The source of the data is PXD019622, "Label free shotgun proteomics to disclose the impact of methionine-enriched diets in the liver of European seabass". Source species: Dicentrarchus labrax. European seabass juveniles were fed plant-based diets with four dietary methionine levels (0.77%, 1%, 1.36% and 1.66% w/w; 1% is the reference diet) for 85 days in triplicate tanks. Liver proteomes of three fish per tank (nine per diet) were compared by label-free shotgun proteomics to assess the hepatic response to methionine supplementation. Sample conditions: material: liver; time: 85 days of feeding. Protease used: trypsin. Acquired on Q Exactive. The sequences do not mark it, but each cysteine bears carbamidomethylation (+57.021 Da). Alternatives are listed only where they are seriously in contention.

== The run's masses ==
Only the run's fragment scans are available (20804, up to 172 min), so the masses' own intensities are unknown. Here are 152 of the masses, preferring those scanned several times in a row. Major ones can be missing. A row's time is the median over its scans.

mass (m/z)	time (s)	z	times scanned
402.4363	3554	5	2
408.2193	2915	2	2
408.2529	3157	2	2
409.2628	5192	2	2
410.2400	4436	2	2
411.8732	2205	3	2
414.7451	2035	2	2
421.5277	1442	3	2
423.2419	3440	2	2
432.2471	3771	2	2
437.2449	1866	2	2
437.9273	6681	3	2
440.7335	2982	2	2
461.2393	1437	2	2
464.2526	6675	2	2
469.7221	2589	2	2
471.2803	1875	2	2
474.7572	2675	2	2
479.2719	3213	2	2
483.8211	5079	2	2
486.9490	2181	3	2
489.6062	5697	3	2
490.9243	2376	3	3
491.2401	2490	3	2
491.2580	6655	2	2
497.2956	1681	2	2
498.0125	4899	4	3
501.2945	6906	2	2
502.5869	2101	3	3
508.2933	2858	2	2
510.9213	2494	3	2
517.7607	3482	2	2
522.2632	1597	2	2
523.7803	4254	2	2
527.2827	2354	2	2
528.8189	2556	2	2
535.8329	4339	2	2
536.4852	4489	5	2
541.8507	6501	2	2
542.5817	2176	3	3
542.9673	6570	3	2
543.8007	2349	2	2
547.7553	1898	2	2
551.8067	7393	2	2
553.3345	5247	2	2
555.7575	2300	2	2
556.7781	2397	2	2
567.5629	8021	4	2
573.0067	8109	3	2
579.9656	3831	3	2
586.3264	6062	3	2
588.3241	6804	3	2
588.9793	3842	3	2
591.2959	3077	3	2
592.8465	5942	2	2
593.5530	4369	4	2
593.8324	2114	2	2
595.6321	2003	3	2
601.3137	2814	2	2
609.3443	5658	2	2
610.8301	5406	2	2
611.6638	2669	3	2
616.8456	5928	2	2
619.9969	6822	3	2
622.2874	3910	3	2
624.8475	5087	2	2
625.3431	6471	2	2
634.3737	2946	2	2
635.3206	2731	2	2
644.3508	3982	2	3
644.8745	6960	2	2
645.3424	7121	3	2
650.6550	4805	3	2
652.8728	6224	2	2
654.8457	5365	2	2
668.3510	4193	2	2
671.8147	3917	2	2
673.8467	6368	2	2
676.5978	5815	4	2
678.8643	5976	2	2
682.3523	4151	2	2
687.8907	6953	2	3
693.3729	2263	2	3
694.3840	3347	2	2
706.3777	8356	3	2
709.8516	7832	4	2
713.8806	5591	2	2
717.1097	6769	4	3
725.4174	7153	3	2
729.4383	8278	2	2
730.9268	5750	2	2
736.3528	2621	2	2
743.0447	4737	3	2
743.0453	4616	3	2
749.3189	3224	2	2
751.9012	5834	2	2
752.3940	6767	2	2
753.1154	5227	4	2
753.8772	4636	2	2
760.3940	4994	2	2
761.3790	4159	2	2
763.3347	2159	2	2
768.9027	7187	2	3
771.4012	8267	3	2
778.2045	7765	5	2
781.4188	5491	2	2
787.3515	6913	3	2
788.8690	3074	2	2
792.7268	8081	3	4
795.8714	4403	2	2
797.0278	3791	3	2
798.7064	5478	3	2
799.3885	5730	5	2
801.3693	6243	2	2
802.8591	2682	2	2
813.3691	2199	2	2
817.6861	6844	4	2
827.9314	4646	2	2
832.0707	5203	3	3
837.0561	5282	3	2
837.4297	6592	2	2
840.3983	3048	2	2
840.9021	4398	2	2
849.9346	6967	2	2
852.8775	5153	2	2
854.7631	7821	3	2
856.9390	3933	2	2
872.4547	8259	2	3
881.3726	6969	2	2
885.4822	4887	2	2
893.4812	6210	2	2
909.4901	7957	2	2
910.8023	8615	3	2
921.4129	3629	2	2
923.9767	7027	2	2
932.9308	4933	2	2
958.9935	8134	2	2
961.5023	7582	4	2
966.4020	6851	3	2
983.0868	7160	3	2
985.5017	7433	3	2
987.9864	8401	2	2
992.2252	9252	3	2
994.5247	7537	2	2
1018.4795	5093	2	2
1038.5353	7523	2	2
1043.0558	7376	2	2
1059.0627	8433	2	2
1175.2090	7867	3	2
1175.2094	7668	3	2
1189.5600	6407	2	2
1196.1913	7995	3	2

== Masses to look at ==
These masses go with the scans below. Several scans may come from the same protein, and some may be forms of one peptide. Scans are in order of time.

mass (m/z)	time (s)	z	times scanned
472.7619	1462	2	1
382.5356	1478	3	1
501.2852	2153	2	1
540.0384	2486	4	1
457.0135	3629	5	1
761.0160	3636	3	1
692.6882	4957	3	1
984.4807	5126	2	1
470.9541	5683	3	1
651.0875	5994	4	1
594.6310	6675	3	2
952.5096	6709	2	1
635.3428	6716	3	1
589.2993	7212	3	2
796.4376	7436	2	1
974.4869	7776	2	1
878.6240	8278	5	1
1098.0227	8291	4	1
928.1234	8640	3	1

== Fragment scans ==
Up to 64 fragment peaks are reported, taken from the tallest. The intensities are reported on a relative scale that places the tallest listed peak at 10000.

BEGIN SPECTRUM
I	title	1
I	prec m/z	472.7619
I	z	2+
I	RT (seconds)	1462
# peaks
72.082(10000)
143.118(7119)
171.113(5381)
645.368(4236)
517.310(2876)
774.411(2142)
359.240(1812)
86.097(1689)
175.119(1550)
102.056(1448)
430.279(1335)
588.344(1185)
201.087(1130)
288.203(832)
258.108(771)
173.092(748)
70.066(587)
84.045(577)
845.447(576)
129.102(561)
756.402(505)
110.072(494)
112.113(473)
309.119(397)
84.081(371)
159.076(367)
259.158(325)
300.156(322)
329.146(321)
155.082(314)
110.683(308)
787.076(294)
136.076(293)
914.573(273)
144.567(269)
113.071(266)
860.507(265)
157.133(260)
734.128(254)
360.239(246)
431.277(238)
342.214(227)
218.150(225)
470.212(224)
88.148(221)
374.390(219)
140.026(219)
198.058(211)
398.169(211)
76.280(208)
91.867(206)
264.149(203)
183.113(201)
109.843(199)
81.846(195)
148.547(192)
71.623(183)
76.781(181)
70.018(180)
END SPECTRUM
Candidate: VAEGASAALR (prob. 0.99)
Peak identities: 175.119 = y1; 288.203 = y2; 359.240 = y3; 430.279 = y4; 517.310 = y5; 259.158 = y5²⁺; 588.344 = y6; 645.368 = y7; 774.411 = y8; 845.447 = y9; 171.113 = b2; 300.156 = b3; 342.214 = y3-NH3; 756.402 = y8-H2O; 143.118 = a2; 159.076 = int AS; 173.092 = int AE-CO; 201.087 = int AE; 258.108 = int AEG; 329.146 = int AEGA; 72.082 = Imm-V; 84.045 = Imm-E-H2O; 86.097 = Imm-L/I; 102.056 = Imm-E

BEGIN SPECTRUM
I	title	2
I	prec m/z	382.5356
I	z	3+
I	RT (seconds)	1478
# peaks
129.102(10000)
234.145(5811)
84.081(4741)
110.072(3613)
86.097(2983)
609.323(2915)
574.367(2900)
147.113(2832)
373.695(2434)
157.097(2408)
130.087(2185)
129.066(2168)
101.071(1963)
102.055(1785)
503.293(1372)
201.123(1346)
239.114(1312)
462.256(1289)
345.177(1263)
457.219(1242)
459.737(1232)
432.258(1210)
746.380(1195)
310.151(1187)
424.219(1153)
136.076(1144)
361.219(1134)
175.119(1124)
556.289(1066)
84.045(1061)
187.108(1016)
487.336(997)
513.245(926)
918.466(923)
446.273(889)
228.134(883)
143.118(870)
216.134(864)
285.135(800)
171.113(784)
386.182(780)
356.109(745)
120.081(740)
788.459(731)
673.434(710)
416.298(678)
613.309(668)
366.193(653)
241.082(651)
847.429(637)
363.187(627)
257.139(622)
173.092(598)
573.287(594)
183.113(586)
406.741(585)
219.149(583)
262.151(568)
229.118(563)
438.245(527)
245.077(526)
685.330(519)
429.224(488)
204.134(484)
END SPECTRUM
Candidate: AGVATHFVESK (prob. 0.99)
Peak identities: 147.113 = y1; 234.145 = y2; 363.187 = y3; 462.256 = y4; 609.323 = y5; 746.380 = y6; 373.695 = y6²⁺; 847.429 = y7; 424.219 = y7²⁺; 918.466 = y8; 459.737 = y8²⁺; 129.066 = b2; 228.134 = b3; 129.102 = y1-H2O; 130.087 = y1-NH3; 216.134 = y2-H2O; 345.177 = y3-H2O; 173.092 = y3-H2O²⁺; 101.071 = a2; 310.151 = int ATH; 386.182 = int THF; 457.219 = int ATHF; 513.245 = int HFVE; 84.045 = Imm-E-H2O; 84.081 = Imm-K-NH3; 102.055 = Imm-E; 110.072 = Imm-H; 120.081 = Imm-F
Likely interfering peptide: VEEDVSALRK [z=3] - 229.118 = b2; 416.298 = y3; 487.336 = y4; 574.367 = y5; 673.434 = y6; 788.459 = y7

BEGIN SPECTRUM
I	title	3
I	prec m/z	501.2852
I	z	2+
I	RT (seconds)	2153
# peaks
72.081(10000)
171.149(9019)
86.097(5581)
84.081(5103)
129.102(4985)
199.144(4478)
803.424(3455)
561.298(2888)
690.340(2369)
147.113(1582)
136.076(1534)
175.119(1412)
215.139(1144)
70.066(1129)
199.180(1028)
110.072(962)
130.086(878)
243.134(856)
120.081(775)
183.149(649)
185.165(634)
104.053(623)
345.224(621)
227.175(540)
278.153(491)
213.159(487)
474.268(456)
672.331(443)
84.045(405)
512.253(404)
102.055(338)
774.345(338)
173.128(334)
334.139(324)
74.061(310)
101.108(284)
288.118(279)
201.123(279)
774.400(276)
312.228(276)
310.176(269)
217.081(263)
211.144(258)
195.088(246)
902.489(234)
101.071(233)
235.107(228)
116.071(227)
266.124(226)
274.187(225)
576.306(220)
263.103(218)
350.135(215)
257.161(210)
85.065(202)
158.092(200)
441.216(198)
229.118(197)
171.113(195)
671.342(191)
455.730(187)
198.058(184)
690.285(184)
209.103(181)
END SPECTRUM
Candidate: VVLESEAVR (prob. 0.99)
Peak identities: 175.119 = y1; 274.187 = y2; 345.224 = y3; 474.268 = y4; 561.298 = y5; 690.340 = y6; 803.424 = y7; 902.489 = y8; 199.144 = b2; 312.228 = b3; 158.092 = y1-NH3; 257.161 = y2-NH3; 672.331 = y6-H2O; 171.149 = a2; 171.113 = int AV; 185.165 = int VL-CO; 213.159 = int VL; 215.139 = int LE-CO; 217.081 = int ES; 243.134 = int LE; 288.118 = int SEA; 72.081 = Imm-V; 84.045 = Imm-E-H2O; 86.097 = Imm-L/I; 102.055 = Imm-E

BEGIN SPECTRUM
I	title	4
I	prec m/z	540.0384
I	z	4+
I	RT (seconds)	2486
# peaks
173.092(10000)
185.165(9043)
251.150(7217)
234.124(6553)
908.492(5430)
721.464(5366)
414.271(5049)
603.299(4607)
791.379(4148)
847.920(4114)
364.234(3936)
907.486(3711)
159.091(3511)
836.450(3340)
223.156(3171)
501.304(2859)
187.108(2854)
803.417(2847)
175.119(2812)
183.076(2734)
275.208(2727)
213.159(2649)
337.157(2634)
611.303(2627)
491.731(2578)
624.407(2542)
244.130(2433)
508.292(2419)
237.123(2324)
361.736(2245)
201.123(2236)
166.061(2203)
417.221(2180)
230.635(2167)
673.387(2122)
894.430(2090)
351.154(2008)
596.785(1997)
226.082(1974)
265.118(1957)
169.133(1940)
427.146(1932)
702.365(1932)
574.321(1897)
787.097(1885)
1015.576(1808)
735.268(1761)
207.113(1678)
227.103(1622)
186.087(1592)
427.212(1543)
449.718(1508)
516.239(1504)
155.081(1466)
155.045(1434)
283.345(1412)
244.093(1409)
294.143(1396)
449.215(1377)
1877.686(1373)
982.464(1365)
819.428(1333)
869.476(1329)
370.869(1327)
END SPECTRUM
Candidate: VILHLKEDQVEYTEERR (prob. 0.99)
Peak identities: 175.119 = y1; 230.635 = y3²⁺; 427.212 = y6²⁺; 982.464 = y7; 491.731 = y7²⁺; 791.379 = y12²⁺; 847.920 = y13²⁺; 611.303 = y14³⁺; 213.159 = b2; 596.785 = y9-NH3²⁺; 185.165 = a2

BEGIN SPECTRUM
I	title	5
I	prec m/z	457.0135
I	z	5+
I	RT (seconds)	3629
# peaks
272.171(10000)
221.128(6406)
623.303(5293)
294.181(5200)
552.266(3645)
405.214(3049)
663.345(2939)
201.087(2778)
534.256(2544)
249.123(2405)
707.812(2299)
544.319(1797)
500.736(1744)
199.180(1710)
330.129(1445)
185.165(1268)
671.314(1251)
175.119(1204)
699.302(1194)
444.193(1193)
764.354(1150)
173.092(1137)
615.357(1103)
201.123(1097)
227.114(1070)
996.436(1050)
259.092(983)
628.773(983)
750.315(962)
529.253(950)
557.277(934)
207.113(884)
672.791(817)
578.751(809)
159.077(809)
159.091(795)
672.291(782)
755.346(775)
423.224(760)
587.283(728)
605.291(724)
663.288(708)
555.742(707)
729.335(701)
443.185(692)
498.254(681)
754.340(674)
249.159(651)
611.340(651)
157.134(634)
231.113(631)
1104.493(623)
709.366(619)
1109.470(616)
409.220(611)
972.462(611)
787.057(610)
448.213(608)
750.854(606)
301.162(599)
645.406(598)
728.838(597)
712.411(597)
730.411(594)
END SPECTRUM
Candidate: ASFNHFDKDHSGALMAEEFK (prob. 0.90)
Peak identities: 294.181 = y2; 423.224 = y3; 552.266 = y4; 623.303 = y5; 754.340 = y6; 159.077 = b2; 672.291 = b12²⁺; 707.812 = b13²⁺; 764.354 = b14²⁺; 663.288 = b18³⁺; 405.214 = y3-H2O; 534.256 = y4-H2O; 605.291 = y5-H2O; 699.302 = b13-NH3²⁺; 755.346 = b14-H2O²⁺; 330.129 = int AEE; 672.791 = b12²⁺ isotope

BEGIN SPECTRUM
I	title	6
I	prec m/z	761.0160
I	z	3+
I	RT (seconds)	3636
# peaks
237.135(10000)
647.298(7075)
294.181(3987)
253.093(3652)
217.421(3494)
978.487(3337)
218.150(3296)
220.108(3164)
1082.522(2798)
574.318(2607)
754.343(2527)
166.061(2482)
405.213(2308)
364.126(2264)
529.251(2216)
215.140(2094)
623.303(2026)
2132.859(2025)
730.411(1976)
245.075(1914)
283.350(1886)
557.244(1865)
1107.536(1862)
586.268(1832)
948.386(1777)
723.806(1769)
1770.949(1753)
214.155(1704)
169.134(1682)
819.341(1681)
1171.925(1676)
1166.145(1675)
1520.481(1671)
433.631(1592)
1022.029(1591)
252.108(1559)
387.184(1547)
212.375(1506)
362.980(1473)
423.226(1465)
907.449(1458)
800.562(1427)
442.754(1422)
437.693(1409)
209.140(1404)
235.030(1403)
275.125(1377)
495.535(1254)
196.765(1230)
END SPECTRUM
The same neutral mass as scan 5, at another charge and at about the same time. Recurring here: that scan's y2, y3, y5 and y6.
Candidate: ASFNHFDKDHSGALMAEEFK (prob. 0.90)
Peak identities: 294.181 = y2; 423.226 = y3; 623.303 = y5; 754.343 = y6; 1082.522 = y10; 557.244 = b5; 819.341 = b7; 405.213 = y3-H2O; 529.251 = a5

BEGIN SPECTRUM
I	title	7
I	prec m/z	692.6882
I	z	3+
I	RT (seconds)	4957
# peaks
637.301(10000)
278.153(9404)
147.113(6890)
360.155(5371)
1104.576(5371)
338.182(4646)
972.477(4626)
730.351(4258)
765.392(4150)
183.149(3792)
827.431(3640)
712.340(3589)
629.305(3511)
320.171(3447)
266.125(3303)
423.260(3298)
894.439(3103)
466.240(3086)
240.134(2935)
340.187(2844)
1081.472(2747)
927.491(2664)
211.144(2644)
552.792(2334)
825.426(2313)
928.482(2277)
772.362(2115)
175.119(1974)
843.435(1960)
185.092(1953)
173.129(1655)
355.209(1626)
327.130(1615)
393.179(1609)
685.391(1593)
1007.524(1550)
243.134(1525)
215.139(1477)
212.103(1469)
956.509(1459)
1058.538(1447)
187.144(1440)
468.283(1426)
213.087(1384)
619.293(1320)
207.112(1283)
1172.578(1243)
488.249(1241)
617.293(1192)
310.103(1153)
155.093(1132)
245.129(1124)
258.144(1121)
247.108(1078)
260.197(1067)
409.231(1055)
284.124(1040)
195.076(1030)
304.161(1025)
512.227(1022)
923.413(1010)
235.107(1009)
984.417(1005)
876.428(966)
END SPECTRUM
Candidate: SLHQYTLEPLEKPFDMK (prob. 0.99)
Peak identities: 147.113 = y1; 278.153 = y2; 393.179 = y3; 637.301 = y5; 765.392 = y6; 894.439 = y7; 1007.524 = y8; 1104.576 = y9; 552.792 = y9²⁺; 338.182 = b3; 466.240 = b4; 629.305 = b5; 730.351 = b6; 843.435 = b7; 972.477 = b8; 619.293 = y5-H2O; 876.428 = y7-H2O; 320.171 = b3-H2O; 712.340 = b6-H2O; 825.426 = b7-H2O; 173.129 = a2; 183.149 = int PL-CO; 187.144 = int TL-CO; 211.144 = int PL; 215.139 = int TL; 240.134 = int EK-H2O; 243.134 = int LE; 245.129 = int PF; 258.144 = int EK; 266.125 = int HQ; 340.187 = int LEP; 360.155 = int PFD; 468.283 = int PLEK; 488.249 = int KPFD

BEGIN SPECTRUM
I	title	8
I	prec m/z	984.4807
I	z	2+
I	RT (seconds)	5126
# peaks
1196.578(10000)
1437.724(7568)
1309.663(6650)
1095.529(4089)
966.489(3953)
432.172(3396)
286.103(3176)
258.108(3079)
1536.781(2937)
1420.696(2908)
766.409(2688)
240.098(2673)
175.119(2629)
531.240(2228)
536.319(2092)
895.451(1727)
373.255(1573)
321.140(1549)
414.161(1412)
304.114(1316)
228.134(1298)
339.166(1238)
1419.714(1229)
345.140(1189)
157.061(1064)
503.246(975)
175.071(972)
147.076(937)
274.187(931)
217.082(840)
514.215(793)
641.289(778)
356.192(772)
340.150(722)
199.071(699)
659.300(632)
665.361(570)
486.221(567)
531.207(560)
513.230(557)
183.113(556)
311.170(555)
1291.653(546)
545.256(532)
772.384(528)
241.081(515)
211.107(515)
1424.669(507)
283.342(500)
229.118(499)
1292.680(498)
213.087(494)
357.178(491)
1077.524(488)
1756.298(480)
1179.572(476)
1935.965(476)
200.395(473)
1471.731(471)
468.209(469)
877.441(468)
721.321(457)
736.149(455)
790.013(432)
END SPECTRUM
Candidate: SSEQVQLTEAETEYVVR (prob. 0.99)
Peak identities: 175.119 = y1; 274.187 = y2; 373.255 = y3; 536.319 = y4; 665.361 = y5; 766.409 = y6; 895.451 = y7; 966.489 = y8; 1095.529 = y9; 1196.578 = y10; 1309.663 = y11; 1437.724 = y12; 1536.781 = y13; 175.071 = b2; 304.114 = b3; 432.172 = b4; 531.240 = b5; 659.300 = b6; 772.384 = b7; 877.441 = y7-H2O; 1077.524 = y9-H2O; 1291.653 = y11-H2O; 1419.714 = y12-H2O; 1420.696 = y12-NH3; 157.061 = b2-H2O; 286.103 = b3-H2O; 414.161 = b4-H2O; 513.230 = b5-H2O; 514.215 = b5-NH3; 641.289 = b6-H2O; 147.076 = a2; 503.246 = a5; 199.071 = int SE-H2O; 217.082 = int SE; 228.134 = int QV; 240.098 = int EQ-H2O; 258.108 = int EQ; 339.166 = int EQV-H2O; 345.140 = int SEQ; 356.192 = int QVQ; 357.178 = int EQV

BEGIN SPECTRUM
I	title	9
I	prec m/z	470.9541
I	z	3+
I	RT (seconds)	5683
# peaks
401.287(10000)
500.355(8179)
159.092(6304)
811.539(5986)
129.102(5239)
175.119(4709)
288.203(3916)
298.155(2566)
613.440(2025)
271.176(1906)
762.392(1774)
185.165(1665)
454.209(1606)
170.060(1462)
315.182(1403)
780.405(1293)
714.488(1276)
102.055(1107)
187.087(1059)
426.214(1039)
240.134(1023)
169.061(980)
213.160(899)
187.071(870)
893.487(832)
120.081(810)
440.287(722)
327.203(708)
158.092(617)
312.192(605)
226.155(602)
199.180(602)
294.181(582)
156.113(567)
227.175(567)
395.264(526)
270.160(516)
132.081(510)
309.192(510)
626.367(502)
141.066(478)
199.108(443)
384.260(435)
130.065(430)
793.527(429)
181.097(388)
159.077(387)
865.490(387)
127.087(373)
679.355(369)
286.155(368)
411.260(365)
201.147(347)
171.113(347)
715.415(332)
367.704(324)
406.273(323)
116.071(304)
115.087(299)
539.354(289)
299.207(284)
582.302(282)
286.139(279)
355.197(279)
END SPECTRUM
Candidate: EGVWKPTLVILR (prob. 0.99)
Peak identities: 175.119 = y1; 288.203 = y2; 401.287 = y3; 201.147 = y3²⁺; 500.355 = y4; 613.440 = y5; 714.488 = y6; 811.539 = y7; 406.273 = y7²⁺; 187.071 = b2; 286.139 = b3; 158.092 = y1-NH3; 271.176 = y2-NH3; 384.260 = y3-NH3; 793.527 = y7-H2O; 169.061 = b2-H2O; 454.209 = b4-H2O; 582.302 = b5-H2O; 679.355 = b6-H2O; 780.405 = b7-H2O; 893.487 = b8-H2O; 102.055 = a1; 159.077 = a2; 171.113 = int PT-CO; 181.097 = int PT-H2O; 185.165 = int LV-CO; 199.108 = int PT; 199.180 = int IL-CO; 213.160 = int LV; 226.155 = int KP; 227.175 = int IL; 286.155 = int VW; 294.181 = int PTL-H2O; 309.192 = int KPT-H2O; 312.192 = int PTL; 315.182 = int WK; 327.203 = int KPT; 411.260 = int PTLV; 440.287 = int KPTL; 159.092 = Imm-W

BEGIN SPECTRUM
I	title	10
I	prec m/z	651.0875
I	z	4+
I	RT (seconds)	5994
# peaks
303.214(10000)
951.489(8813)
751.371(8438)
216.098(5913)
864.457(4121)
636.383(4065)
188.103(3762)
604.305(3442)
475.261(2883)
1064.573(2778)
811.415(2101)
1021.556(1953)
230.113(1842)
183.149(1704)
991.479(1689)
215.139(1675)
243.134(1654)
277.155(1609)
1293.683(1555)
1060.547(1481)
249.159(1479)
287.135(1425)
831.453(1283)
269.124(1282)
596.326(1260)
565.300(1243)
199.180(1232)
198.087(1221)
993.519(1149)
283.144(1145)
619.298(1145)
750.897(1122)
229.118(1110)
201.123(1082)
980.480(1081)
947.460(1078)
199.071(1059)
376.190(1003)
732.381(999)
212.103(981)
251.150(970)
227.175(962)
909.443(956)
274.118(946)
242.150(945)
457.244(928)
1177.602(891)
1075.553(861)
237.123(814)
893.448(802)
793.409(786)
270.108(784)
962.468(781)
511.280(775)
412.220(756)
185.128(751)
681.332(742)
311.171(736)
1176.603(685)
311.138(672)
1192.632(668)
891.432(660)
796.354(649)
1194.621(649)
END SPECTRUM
Candidate: NTALDTLHQNSITQLSIFEGDKR (prob. 0.99)
Peak identities: 303.214 = y2; 475.261 = y4; 604.305 = y5; 751.371 = y6; 376.190 = y6²⁺; 864.457 = y7; 951.489 = y8; 1064.573 = y9; 1192.632 = y10; 1293.683 = y11; 993.519 = y17²⁺; 216.098 = b2; 287.135 = b3; 198.087 = b2-H2O; 199.071 = b2-NH3; 269.124 = b3-H2O; 270.108 = b3-NH3; 188.103 = a2; 185.128 = int AL; 201.123 = int SI; 212.103 = int TQ-H2O; 215.139 = int TL; 229.118 = int LD; 230.113 = int TQ; 242.150 = int QL; 251.150 = int LH

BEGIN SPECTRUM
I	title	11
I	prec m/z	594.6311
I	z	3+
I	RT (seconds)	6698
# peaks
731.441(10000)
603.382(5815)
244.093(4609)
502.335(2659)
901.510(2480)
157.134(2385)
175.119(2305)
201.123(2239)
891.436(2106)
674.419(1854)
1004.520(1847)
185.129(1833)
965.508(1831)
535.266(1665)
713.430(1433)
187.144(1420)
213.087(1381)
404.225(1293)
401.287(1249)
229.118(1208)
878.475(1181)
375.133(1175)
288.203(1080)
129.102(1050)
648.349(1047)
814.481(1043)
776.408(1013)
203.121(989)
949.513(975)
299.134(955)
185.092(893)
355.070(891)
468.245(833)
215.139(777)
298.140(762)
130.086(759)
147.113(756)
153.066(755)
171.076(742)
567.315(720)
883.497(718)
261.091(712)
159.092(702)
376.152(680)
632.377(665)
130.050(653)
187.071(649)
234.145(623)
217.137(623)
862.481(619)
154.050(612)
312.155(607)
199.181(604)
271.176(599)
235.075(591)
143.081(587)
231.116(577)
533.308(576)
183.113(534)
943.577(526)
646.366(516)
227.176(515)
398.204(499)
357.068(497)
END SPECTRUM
Candidate: unassigned

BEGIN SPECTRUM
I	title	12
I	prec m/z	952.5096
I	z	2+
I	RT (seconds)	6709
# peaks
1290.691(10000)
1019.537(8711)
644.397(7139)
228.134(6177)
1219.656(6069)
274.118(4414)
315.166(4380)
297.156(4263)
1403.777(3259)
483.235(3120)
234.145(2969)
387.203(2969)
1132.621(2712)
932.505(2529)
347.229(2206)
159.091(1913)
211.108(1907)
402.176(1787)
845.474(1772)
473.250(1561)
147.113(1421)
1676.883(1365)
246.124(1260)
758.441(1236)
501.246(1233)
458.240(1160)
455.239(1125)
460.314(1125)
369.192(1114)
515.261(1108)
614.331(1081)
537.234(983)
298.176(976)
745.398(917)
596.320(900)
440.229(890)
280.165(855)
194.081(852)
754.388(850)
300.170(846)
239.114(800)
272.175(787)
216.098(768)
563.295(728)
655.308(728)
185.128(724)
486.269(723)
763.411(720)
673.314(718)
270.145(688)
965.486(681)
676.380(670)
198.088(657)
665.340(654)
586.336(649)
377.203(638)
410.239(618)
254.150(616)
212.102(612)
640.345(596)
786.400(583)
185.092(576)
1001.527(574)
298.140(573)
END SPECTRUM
Candidate: VQSWIASISSSNPSLISK (prob. 0.99)
Peak identities: 147.113 = y1; 234.145 = y2; 347.229 = y3; 460.314 = y4; 644.397 = y6; 758.441 = y7; 845.474 = y8; 932.505 = y9; 1019.537 = y10; 1132.621 = y11; 1219.656 = y12; 1290.691 = y13; 1403.777 = y14; 1676.883 = y16; 228.134 = b2; 315.166 = b3; 501.246 = b4; 614.331 = b5; 458.240 = y9-NH3²⁺; 1001.527 = y10-H2O; 211.108 = b2-NH3; 297.156 = b3-H2O; 298.140 = b3-NH3; 483.235 = b4-H2O; 596.320 = b5-H2O; 754.388 = b7-H2O; 473.250 = a4; 586.336 = a5; 185.092 = int PS; 185.128 = int IA; 198.088 = int QS-H2O; 212.102 = int NP; 216.098 = int QS; 246.124 = int SW-CO; 272.175 = int WI-CO; 274.118 = int SW; 280.165 = int PSL-H2O; 298.176 = int PSL; 300.170 = int WI; 369.192 = int SWI-H2O; 387.203 = int SWI; 402.176 = int QSW; 515.261 = int QSWI; 159.091 = Imm-W

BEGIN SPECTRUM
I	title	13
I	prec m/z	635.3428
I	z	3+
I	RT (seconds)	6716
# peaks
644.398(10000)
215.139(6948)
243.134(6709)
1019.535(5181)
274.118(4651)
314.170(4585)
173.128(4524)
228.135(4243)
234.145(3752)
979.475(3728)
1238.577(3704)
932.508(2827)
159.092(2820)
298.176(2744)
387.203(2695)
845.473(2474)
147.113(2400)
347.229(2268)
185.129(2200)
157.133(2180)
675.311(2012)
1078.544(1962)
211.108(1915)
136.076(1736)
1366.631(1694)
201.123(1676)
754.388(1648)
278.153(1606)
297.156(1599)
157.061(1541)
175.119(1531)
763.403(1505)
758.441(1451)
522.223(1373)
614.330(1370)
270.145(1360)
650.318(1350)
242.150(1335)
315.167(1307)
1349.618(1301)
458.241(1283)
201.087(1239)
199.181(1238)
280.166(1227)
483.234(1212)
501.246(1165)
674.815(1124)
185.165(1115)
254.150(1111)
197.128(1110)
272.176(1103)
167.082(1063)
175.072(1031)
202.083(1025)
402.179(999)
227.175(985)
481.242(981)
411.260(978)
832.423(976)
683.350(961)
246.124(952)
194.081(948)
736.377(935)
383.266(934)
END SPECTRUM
The same neutral mass as scan 12, at another charge and at about the same time. Shared peaks include that scan's y1, y2, y3, y6, y7, y8, y9 and y10.
Candidate: VQSWIASISSSNPSLISK (prob. 0.99)
Peak identities: 147.113 = y1; 234.145 = y2; 347.229 = y3; 644.398 = y6; 758.441 = y7; 845.473 = y8; 932.508 = y9; 1019.535 = y10; 228.135 = b2; 315.167 = b3; 501.246 = b4; 614.330 = b5; 458.241 = y9-NH3²⁺; 211.108 = b2-NH3; 297.156 = b3-H2O; 483.234 = b4-H2O; 754.388 = b7-H2O; 280.166 = int PSL-H2O; 298.176 = int PSL; 387.203 = int SWI; 402.179 = int QSW; 411.260 = int PSLI; 159.092 = Imm-W
Likely interfering peptide: LEALIQCVSELKDEMK [z=3] - 243.134 = b2; 278.153 = y2; 314.170 = b3; 522.223 = y4; 650.318 = y5; 763.403 = y6; 979.475 = y8; 1078.544 = y9; 1238.577 = y10; 1366.631 = y11

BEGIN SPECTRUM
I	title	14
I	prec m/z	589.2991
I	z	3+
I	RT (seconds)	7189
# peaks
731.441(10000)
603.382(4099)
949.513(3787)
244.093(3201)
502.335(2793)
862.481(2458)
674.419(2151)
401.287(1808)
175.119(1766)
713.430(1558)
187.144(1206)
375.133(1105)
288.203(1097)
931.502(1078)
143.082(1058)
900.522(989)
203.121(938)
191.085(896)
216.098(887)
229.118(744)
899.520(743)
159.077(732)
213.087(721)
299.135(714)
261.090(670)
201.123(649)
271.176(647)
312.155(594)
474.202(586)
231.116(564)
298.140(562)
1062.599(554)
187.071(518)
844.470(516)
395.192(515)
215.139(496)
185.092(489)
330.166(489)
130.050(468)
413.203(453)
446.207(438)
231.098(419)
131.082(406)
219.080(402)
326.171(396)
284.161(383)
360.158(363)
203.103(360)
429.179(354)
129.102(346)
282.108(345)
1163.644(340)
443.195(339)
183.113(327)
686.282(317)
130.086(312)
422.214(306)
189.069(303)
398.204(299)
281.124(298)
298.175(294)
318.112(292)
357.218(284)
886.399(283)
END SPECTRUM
Candidate: no confident match

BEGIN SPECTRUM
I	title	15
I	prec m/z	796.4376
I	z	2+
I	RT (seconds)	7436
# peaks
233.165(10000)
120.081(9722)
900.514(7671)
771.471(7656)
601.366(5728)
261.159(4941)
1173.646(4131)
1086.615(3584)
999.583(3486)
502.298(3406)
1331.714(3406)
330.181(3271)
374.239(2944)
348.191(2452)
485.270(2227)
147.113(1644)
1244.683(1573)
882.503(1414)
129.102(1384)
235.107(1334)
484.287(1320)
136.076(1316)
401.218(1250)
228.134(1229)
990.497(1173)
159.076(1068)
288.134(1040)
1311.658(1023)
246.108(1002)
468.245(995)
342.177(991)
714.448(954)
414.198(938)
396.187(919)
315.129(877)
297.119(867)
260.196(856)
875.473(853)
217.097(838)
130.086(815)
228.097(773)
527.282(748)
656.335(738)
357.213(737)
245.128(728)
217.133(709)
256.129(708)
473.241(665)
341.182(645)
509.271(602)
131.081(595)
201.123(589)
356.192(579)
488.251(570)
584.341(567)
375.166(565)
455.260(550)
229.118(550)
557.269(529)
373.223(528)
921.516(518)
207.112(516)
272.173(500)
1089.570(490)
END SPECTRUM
Candidate: LFSASSVEGIVQNLK (prob. 0.99)
Peak identities: 147.113 = y1; 260.196 = y2; 374.239 = y3; 502.298 = y4; 601.366 = y5; 714.448 = y6; 771.471 = y7; 900.514 = y8; 999.583 = y9; 1086.615 = y10; 1173.646 = y11; 1244.683 = y12; 1331.714 = y13; 261.159 = b2; 348.191 = b3; 129.102 = y1-H2O; 130.086 = y1-NH3; 357.213 = y3-NH3; 484.287 = y4-H2O; 485.270 = y4-NH3; 584.341 = y5-NH3; 882.503 = y8-H2O; 330.181 = b3-H2O; 401.218 = b4-H2O; 488.251 = b5-H2O; 233.165 = a2; 131.081 = int SA-CO; 159.076 = int SA; 201.123 = int VE-CO; 207.112 = int FS-CO; 217.097 = int FS-H2O; 228.097 = int SAS-H2O; 228.134 = int VQ; 229.118 = int VE; 235.107 = int FS; 246.108 = int SAS; 342.177 = int VQN; 356.192 = int QNL; 455.260 = int IVQN; 120.081 = Imm-F

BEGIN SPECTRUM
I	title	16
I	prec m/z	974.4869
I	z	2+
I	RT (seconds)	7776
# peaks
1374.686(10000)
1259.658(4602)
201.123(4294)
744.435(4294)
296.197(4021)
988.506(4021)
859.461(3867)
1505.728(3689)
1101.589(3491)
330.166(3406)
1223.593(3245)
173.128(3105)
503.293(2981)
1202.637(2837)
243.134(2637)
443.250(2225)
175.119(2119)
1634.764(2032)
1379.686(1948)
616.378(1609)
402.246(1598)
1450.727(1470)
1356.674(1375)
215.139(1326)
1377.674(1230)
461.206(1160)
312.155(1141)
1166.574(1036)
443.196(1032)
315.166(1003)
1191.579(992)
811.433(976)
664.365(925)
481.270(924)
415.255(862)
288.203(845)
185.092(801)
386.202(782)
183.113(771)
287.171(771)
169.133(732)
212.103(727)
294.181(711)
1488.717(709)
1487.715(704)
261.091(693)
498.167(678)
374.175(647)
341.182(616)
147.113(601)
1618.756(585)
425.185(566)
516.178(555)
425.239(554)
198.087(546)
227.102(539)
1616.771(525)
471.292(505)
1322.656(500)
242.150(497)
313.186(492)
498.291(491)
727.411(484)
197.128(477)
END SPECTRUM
Candidate: ISIEMN[+0.9840]GTLEDQLTNLR (prob. 0.99)
Peak identities: 175.119 = y1; 288.203 = y2; 402.246 = y3; 503.293 = y4; 616.378 = y5; 744.435 = y6; 859.461 = y7; 988.506 = y8; 1101.589 = y9; 1202.637 = y10; 1259.658 = y11; 1374.686 = y12; 1505.728 = y13; 1634.764 = y14; 201.123 = b2; 443.250 = b4; 727.411 = y6-NH3; 1356.674 = y12-H2O; 1487.715 = y13-H2O; 1616.771 = y14-H2O; 183.113 = b2-H2O; 296.197 = b3-H2O; 425.239 = b4-H2O; 173.128 = a2; 415.255 = a4; 197.128 = int TL-H2O; 215.139 = int TL; 242.150 = int QL; 243.134 = int IE; 261.091 = int EM; 312.155 = int SIE-H2O; 330.166 = int SIE; 374.175 = int IEM; 461.206 = int SIEM; 1488.717 = y13-H2O isotope

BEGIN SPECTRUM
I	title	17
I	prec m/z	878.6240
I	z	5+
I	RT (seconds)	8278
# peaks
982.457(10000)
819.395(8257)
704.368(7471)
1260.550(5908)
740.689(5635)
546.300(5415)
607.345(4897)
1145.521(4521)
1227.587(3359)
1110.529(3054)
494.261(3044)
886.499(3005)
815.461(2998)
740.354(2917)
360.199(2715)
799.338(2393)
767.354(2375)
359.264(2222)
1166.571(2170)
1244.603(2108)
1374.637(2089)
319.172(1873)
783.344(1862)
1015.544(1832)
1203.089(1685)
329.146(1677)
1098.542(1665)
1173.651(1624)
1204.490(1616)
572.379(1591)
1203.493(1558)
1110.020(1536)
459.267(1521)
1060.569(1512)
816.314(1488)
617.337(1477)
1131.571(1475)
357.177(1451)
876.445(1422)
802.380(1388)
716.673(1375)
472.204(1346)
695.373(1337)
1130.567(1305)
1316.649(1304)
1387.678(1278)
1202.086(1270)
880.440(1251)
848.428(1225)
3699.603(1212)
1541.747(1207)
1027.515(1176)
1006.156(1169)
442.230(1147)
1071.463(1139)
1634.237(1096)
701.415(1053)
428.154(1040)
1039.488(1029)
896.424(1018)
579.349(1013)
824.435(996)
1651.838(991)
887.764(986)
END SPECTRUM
Candidate: HEAFESDLAAHQDRVEQIAAIAQELNELDYYDSASVNAR (prob. 0.90)
Peak identities: 360.199 = y3; 459.267 = y4; 546.300 = y5; 617.337 = y6; 704.368 = y7; 819.395 = y8; 982.457 = y9; 1145.521 = y10; 1260.550 = y11; 816.314 = b7; 1071.463 = b10; 716.673 = b19³⁺; 1110.020 = b20²⁺; 740.354 = b20³⁺; 1166.571 = b21²⁺; 1202.086 = b22²⁺; 1006.156 = b27³⁺; 329.146 = int AQE; 357.177 = int VEQ; 442.230 = int EQIA; 472.204 = int NELD; 740.689 = b20³⁺ isotope; 1110.529 = b20²⁺ isotope
Likely interfering peptide: SNGWWVASIDMAANDEANENVIVK [z=3] - 359.264 = y3; 572.379 = y5; 701.415 = y6; 815.461 = y7; 886.499 = y8; 1015.544 = y9; 1130.567 = y10; 1244.603 = y11

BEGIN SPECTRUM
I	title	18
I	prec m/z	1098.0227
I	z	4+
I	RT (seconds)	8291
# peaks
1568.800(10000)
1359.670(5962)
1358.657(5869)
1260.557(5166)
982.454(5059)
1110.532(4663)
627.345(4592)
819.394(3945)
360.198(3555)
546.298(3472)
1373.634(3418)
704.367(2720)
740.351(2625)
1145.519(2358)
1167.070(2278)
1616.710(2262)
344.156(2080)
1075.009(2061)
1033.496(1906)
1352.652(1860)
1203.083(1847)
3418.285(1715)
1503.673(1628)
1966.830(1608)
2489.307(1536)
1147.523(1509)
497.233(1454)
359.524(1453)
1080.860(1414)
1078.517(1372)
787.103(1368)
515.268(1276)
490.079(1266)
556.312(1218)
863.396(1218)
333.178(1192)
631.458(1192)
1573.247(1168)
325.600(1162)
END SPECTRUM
The same neutral mass as scan 17, in a different charge state and at about the same time. Recurring here: that scan's b20³⁺, y3, y5, y7, y8, y9, y10 and y11.
Candidate: HEAFESDLAAHQDRVEQIAAIAQELNELDYYDSASVNAR (prob. 0.90)
Peak identities: 360.198 = y3; 546.298 = y5; 704.367 = y7; 819.394 = y8; 982.454 = y9; 1145.519 = y10; 1260.557 = y11; 1373.634 = y12; 1616.710 = y14; 740.351 = b20³⁺

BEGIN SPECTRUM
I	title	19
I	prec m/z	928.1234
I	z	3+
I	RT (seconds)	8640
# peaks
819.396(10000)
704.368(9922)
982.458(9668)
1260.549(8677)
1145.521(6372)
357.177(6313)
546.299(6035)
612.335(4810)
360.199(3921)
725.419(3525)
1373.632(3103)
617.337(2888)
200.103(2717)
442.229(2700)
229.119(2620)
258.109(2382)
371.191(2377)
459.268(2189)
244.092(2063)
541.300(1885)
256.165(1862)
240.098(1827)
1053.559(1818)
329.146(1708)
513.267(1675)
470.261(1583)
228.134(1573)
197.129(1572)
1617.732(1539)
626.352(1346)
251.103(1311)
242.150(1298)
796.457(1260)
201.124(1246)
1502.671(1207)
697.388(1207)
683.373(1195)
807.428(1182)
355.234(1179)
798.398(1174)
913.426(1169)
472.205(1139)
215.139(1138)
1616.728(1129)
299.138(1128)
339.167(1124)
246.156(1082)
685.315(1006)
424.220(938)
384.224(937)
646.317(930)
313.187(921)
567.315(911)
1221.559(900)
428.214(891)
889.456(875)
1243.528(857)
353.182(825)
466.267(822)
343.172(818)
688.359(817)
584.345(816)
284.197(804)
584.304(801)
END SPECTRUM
Against scan 18, the neutral mass is about 1606.71 Da lighter. Recurring here: scan 18's y5, y7, y8, y9, y10, y11, y12 and y14.
Candidate: VEQIAAIAQELNELDYYDSASVNAR (prob. 0.99)
Peak identities: 246.156 = y2; 360.199 = y3; 459.268 = y4; 546.299 = y5; 617.337 = y6; 704.368 = y7; 819.396 = y8; 982.458 = y9; 1145.521 = y10; 1260.549 = y11; 1373.632 = y12; 1502.671 = y13; 1616.728 = y14; 229.119 = b2; 357.177 = b3; 470.261 = b4; 541.300 = b5; 612.335 = b6; 725.419 = b7; 796.457 = b8; 1053.559 = b10; 343.172 = y3-NH3; 1243.528 = y11-NH3; 339.167 = b3-H2O; 201.124 = a2; 200.103 = int AQ; 228.134 = int LN; 240.098 = int EQ-H2O; 242.150 = int QI; 244.092 = int NE; 256.165 = int IAA; 258.109 = int EQ; 313.187 = int QIA; 329.146 = int AQE; 353.182 = int EQI-H2O; 371.191 = int EQI; 384.224 = int QIAA; 442.229 = int EQIA; 472.205 = int NELD; 1617.732 = y14 isotope

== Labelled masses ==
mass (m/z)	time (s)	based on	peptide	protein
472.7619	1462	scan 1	VAEGASAALR	Carboxypeptidase B1 (tissue) (A0A8C4EG06)
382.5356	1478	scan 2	AGVATHFVESK	3-hydroxyisobutyryl-CoA hydrolase (A0A8P4GEC5)
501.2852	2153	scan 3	VVLESEAVR	copg2
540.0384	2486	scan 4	VILHLKEDQVEYTEERR	a variant or close relative of Heat shock protein 90, alpha (cytosolic), class B member 1 (A0A8C4IHT6)
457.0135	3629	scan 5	ASFNHFDKDHSGALMAEEFK	actn4
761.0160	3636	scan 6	ASFNHFDKDHSGALMAEEFK	actn4
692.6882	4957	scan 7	SLHQYTLEPLEKPFDMK	copg2
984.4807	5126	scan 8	SSEQVQLTEAETEYVVR	copg2
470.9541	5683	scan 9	EGVWKPTLVILR	Actin-related protein 2/3 complex subunit (A0A8C4H854)
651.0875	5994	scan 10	NTALDTLHQNSITQLSIFEGDKR	Actin-related protein 2/3 complex subunit (A0A8C4H854)
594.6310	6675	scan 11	unassigned	-
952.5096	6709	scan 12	VQSWIASISSSNPSLISK	Carboxypeptidase B1 (tissue) (A0A8C4EG06)
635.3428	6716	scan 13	VQSWIASISSSNPSLISK	Carboxypeptidase B1 (tissue) (A0A8C4EG06)
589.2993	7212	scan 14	unassigned	-
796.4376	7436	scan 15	LFSASSVEGIVQNLK	3-hydroxyisobutyryl-CoA hydrolase (A0A8P4GEC5)
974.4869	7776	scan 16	ISIEMN[+0.9840]GTLEDQLTNLR	actn4
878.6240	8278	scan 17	HEAFESDLAAHQDRVEQIAAIAQELNELDYYDSASVNAR	actn4
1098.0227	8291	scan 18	HEAFESDLAAHQDRVEQIAAIAQELNELDYYDSASVNAR	actn4
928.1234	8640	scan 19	VEQIAAIAQELNELDYYDSASVNAR	actn4

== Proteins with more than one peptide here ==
- Scans 1, 12 and 13: 2 peptides of Carboxypeptidase B1 (tissue) (A0A8C4EG06). These scans cover residues 156-173 and 362-371 of its 449 residues.
- Scans 2 and 15: 2 peptides of 3-hydroxyisobutyryl-CoA hydrolase (A0A8P4GEC5). These scans cover residues 197-207 and 258-272 of its 373 residues.
- Scans 3, 7 and 8: 3 peptides of Coatomer subunit gamma (copg2, A0A8C4I4I6). These scans cover residues 530-538, 611-627 and 682-698 of its 923 residues.
- Scans 5, 6, 16, 17, 18 and 19: 4 peptides of Actinin alpha 4 (actn4, A0A8C4H868). These scans cover residues 448-486, 667-683 and 764-783 of its 903 residues.
- Scans 9 and 10: 2 peptides of Actin-related protein 2/3 complex subunit (A0A8C4H854). These scans cover residues 68-79 and 301-323 of its 355 residues.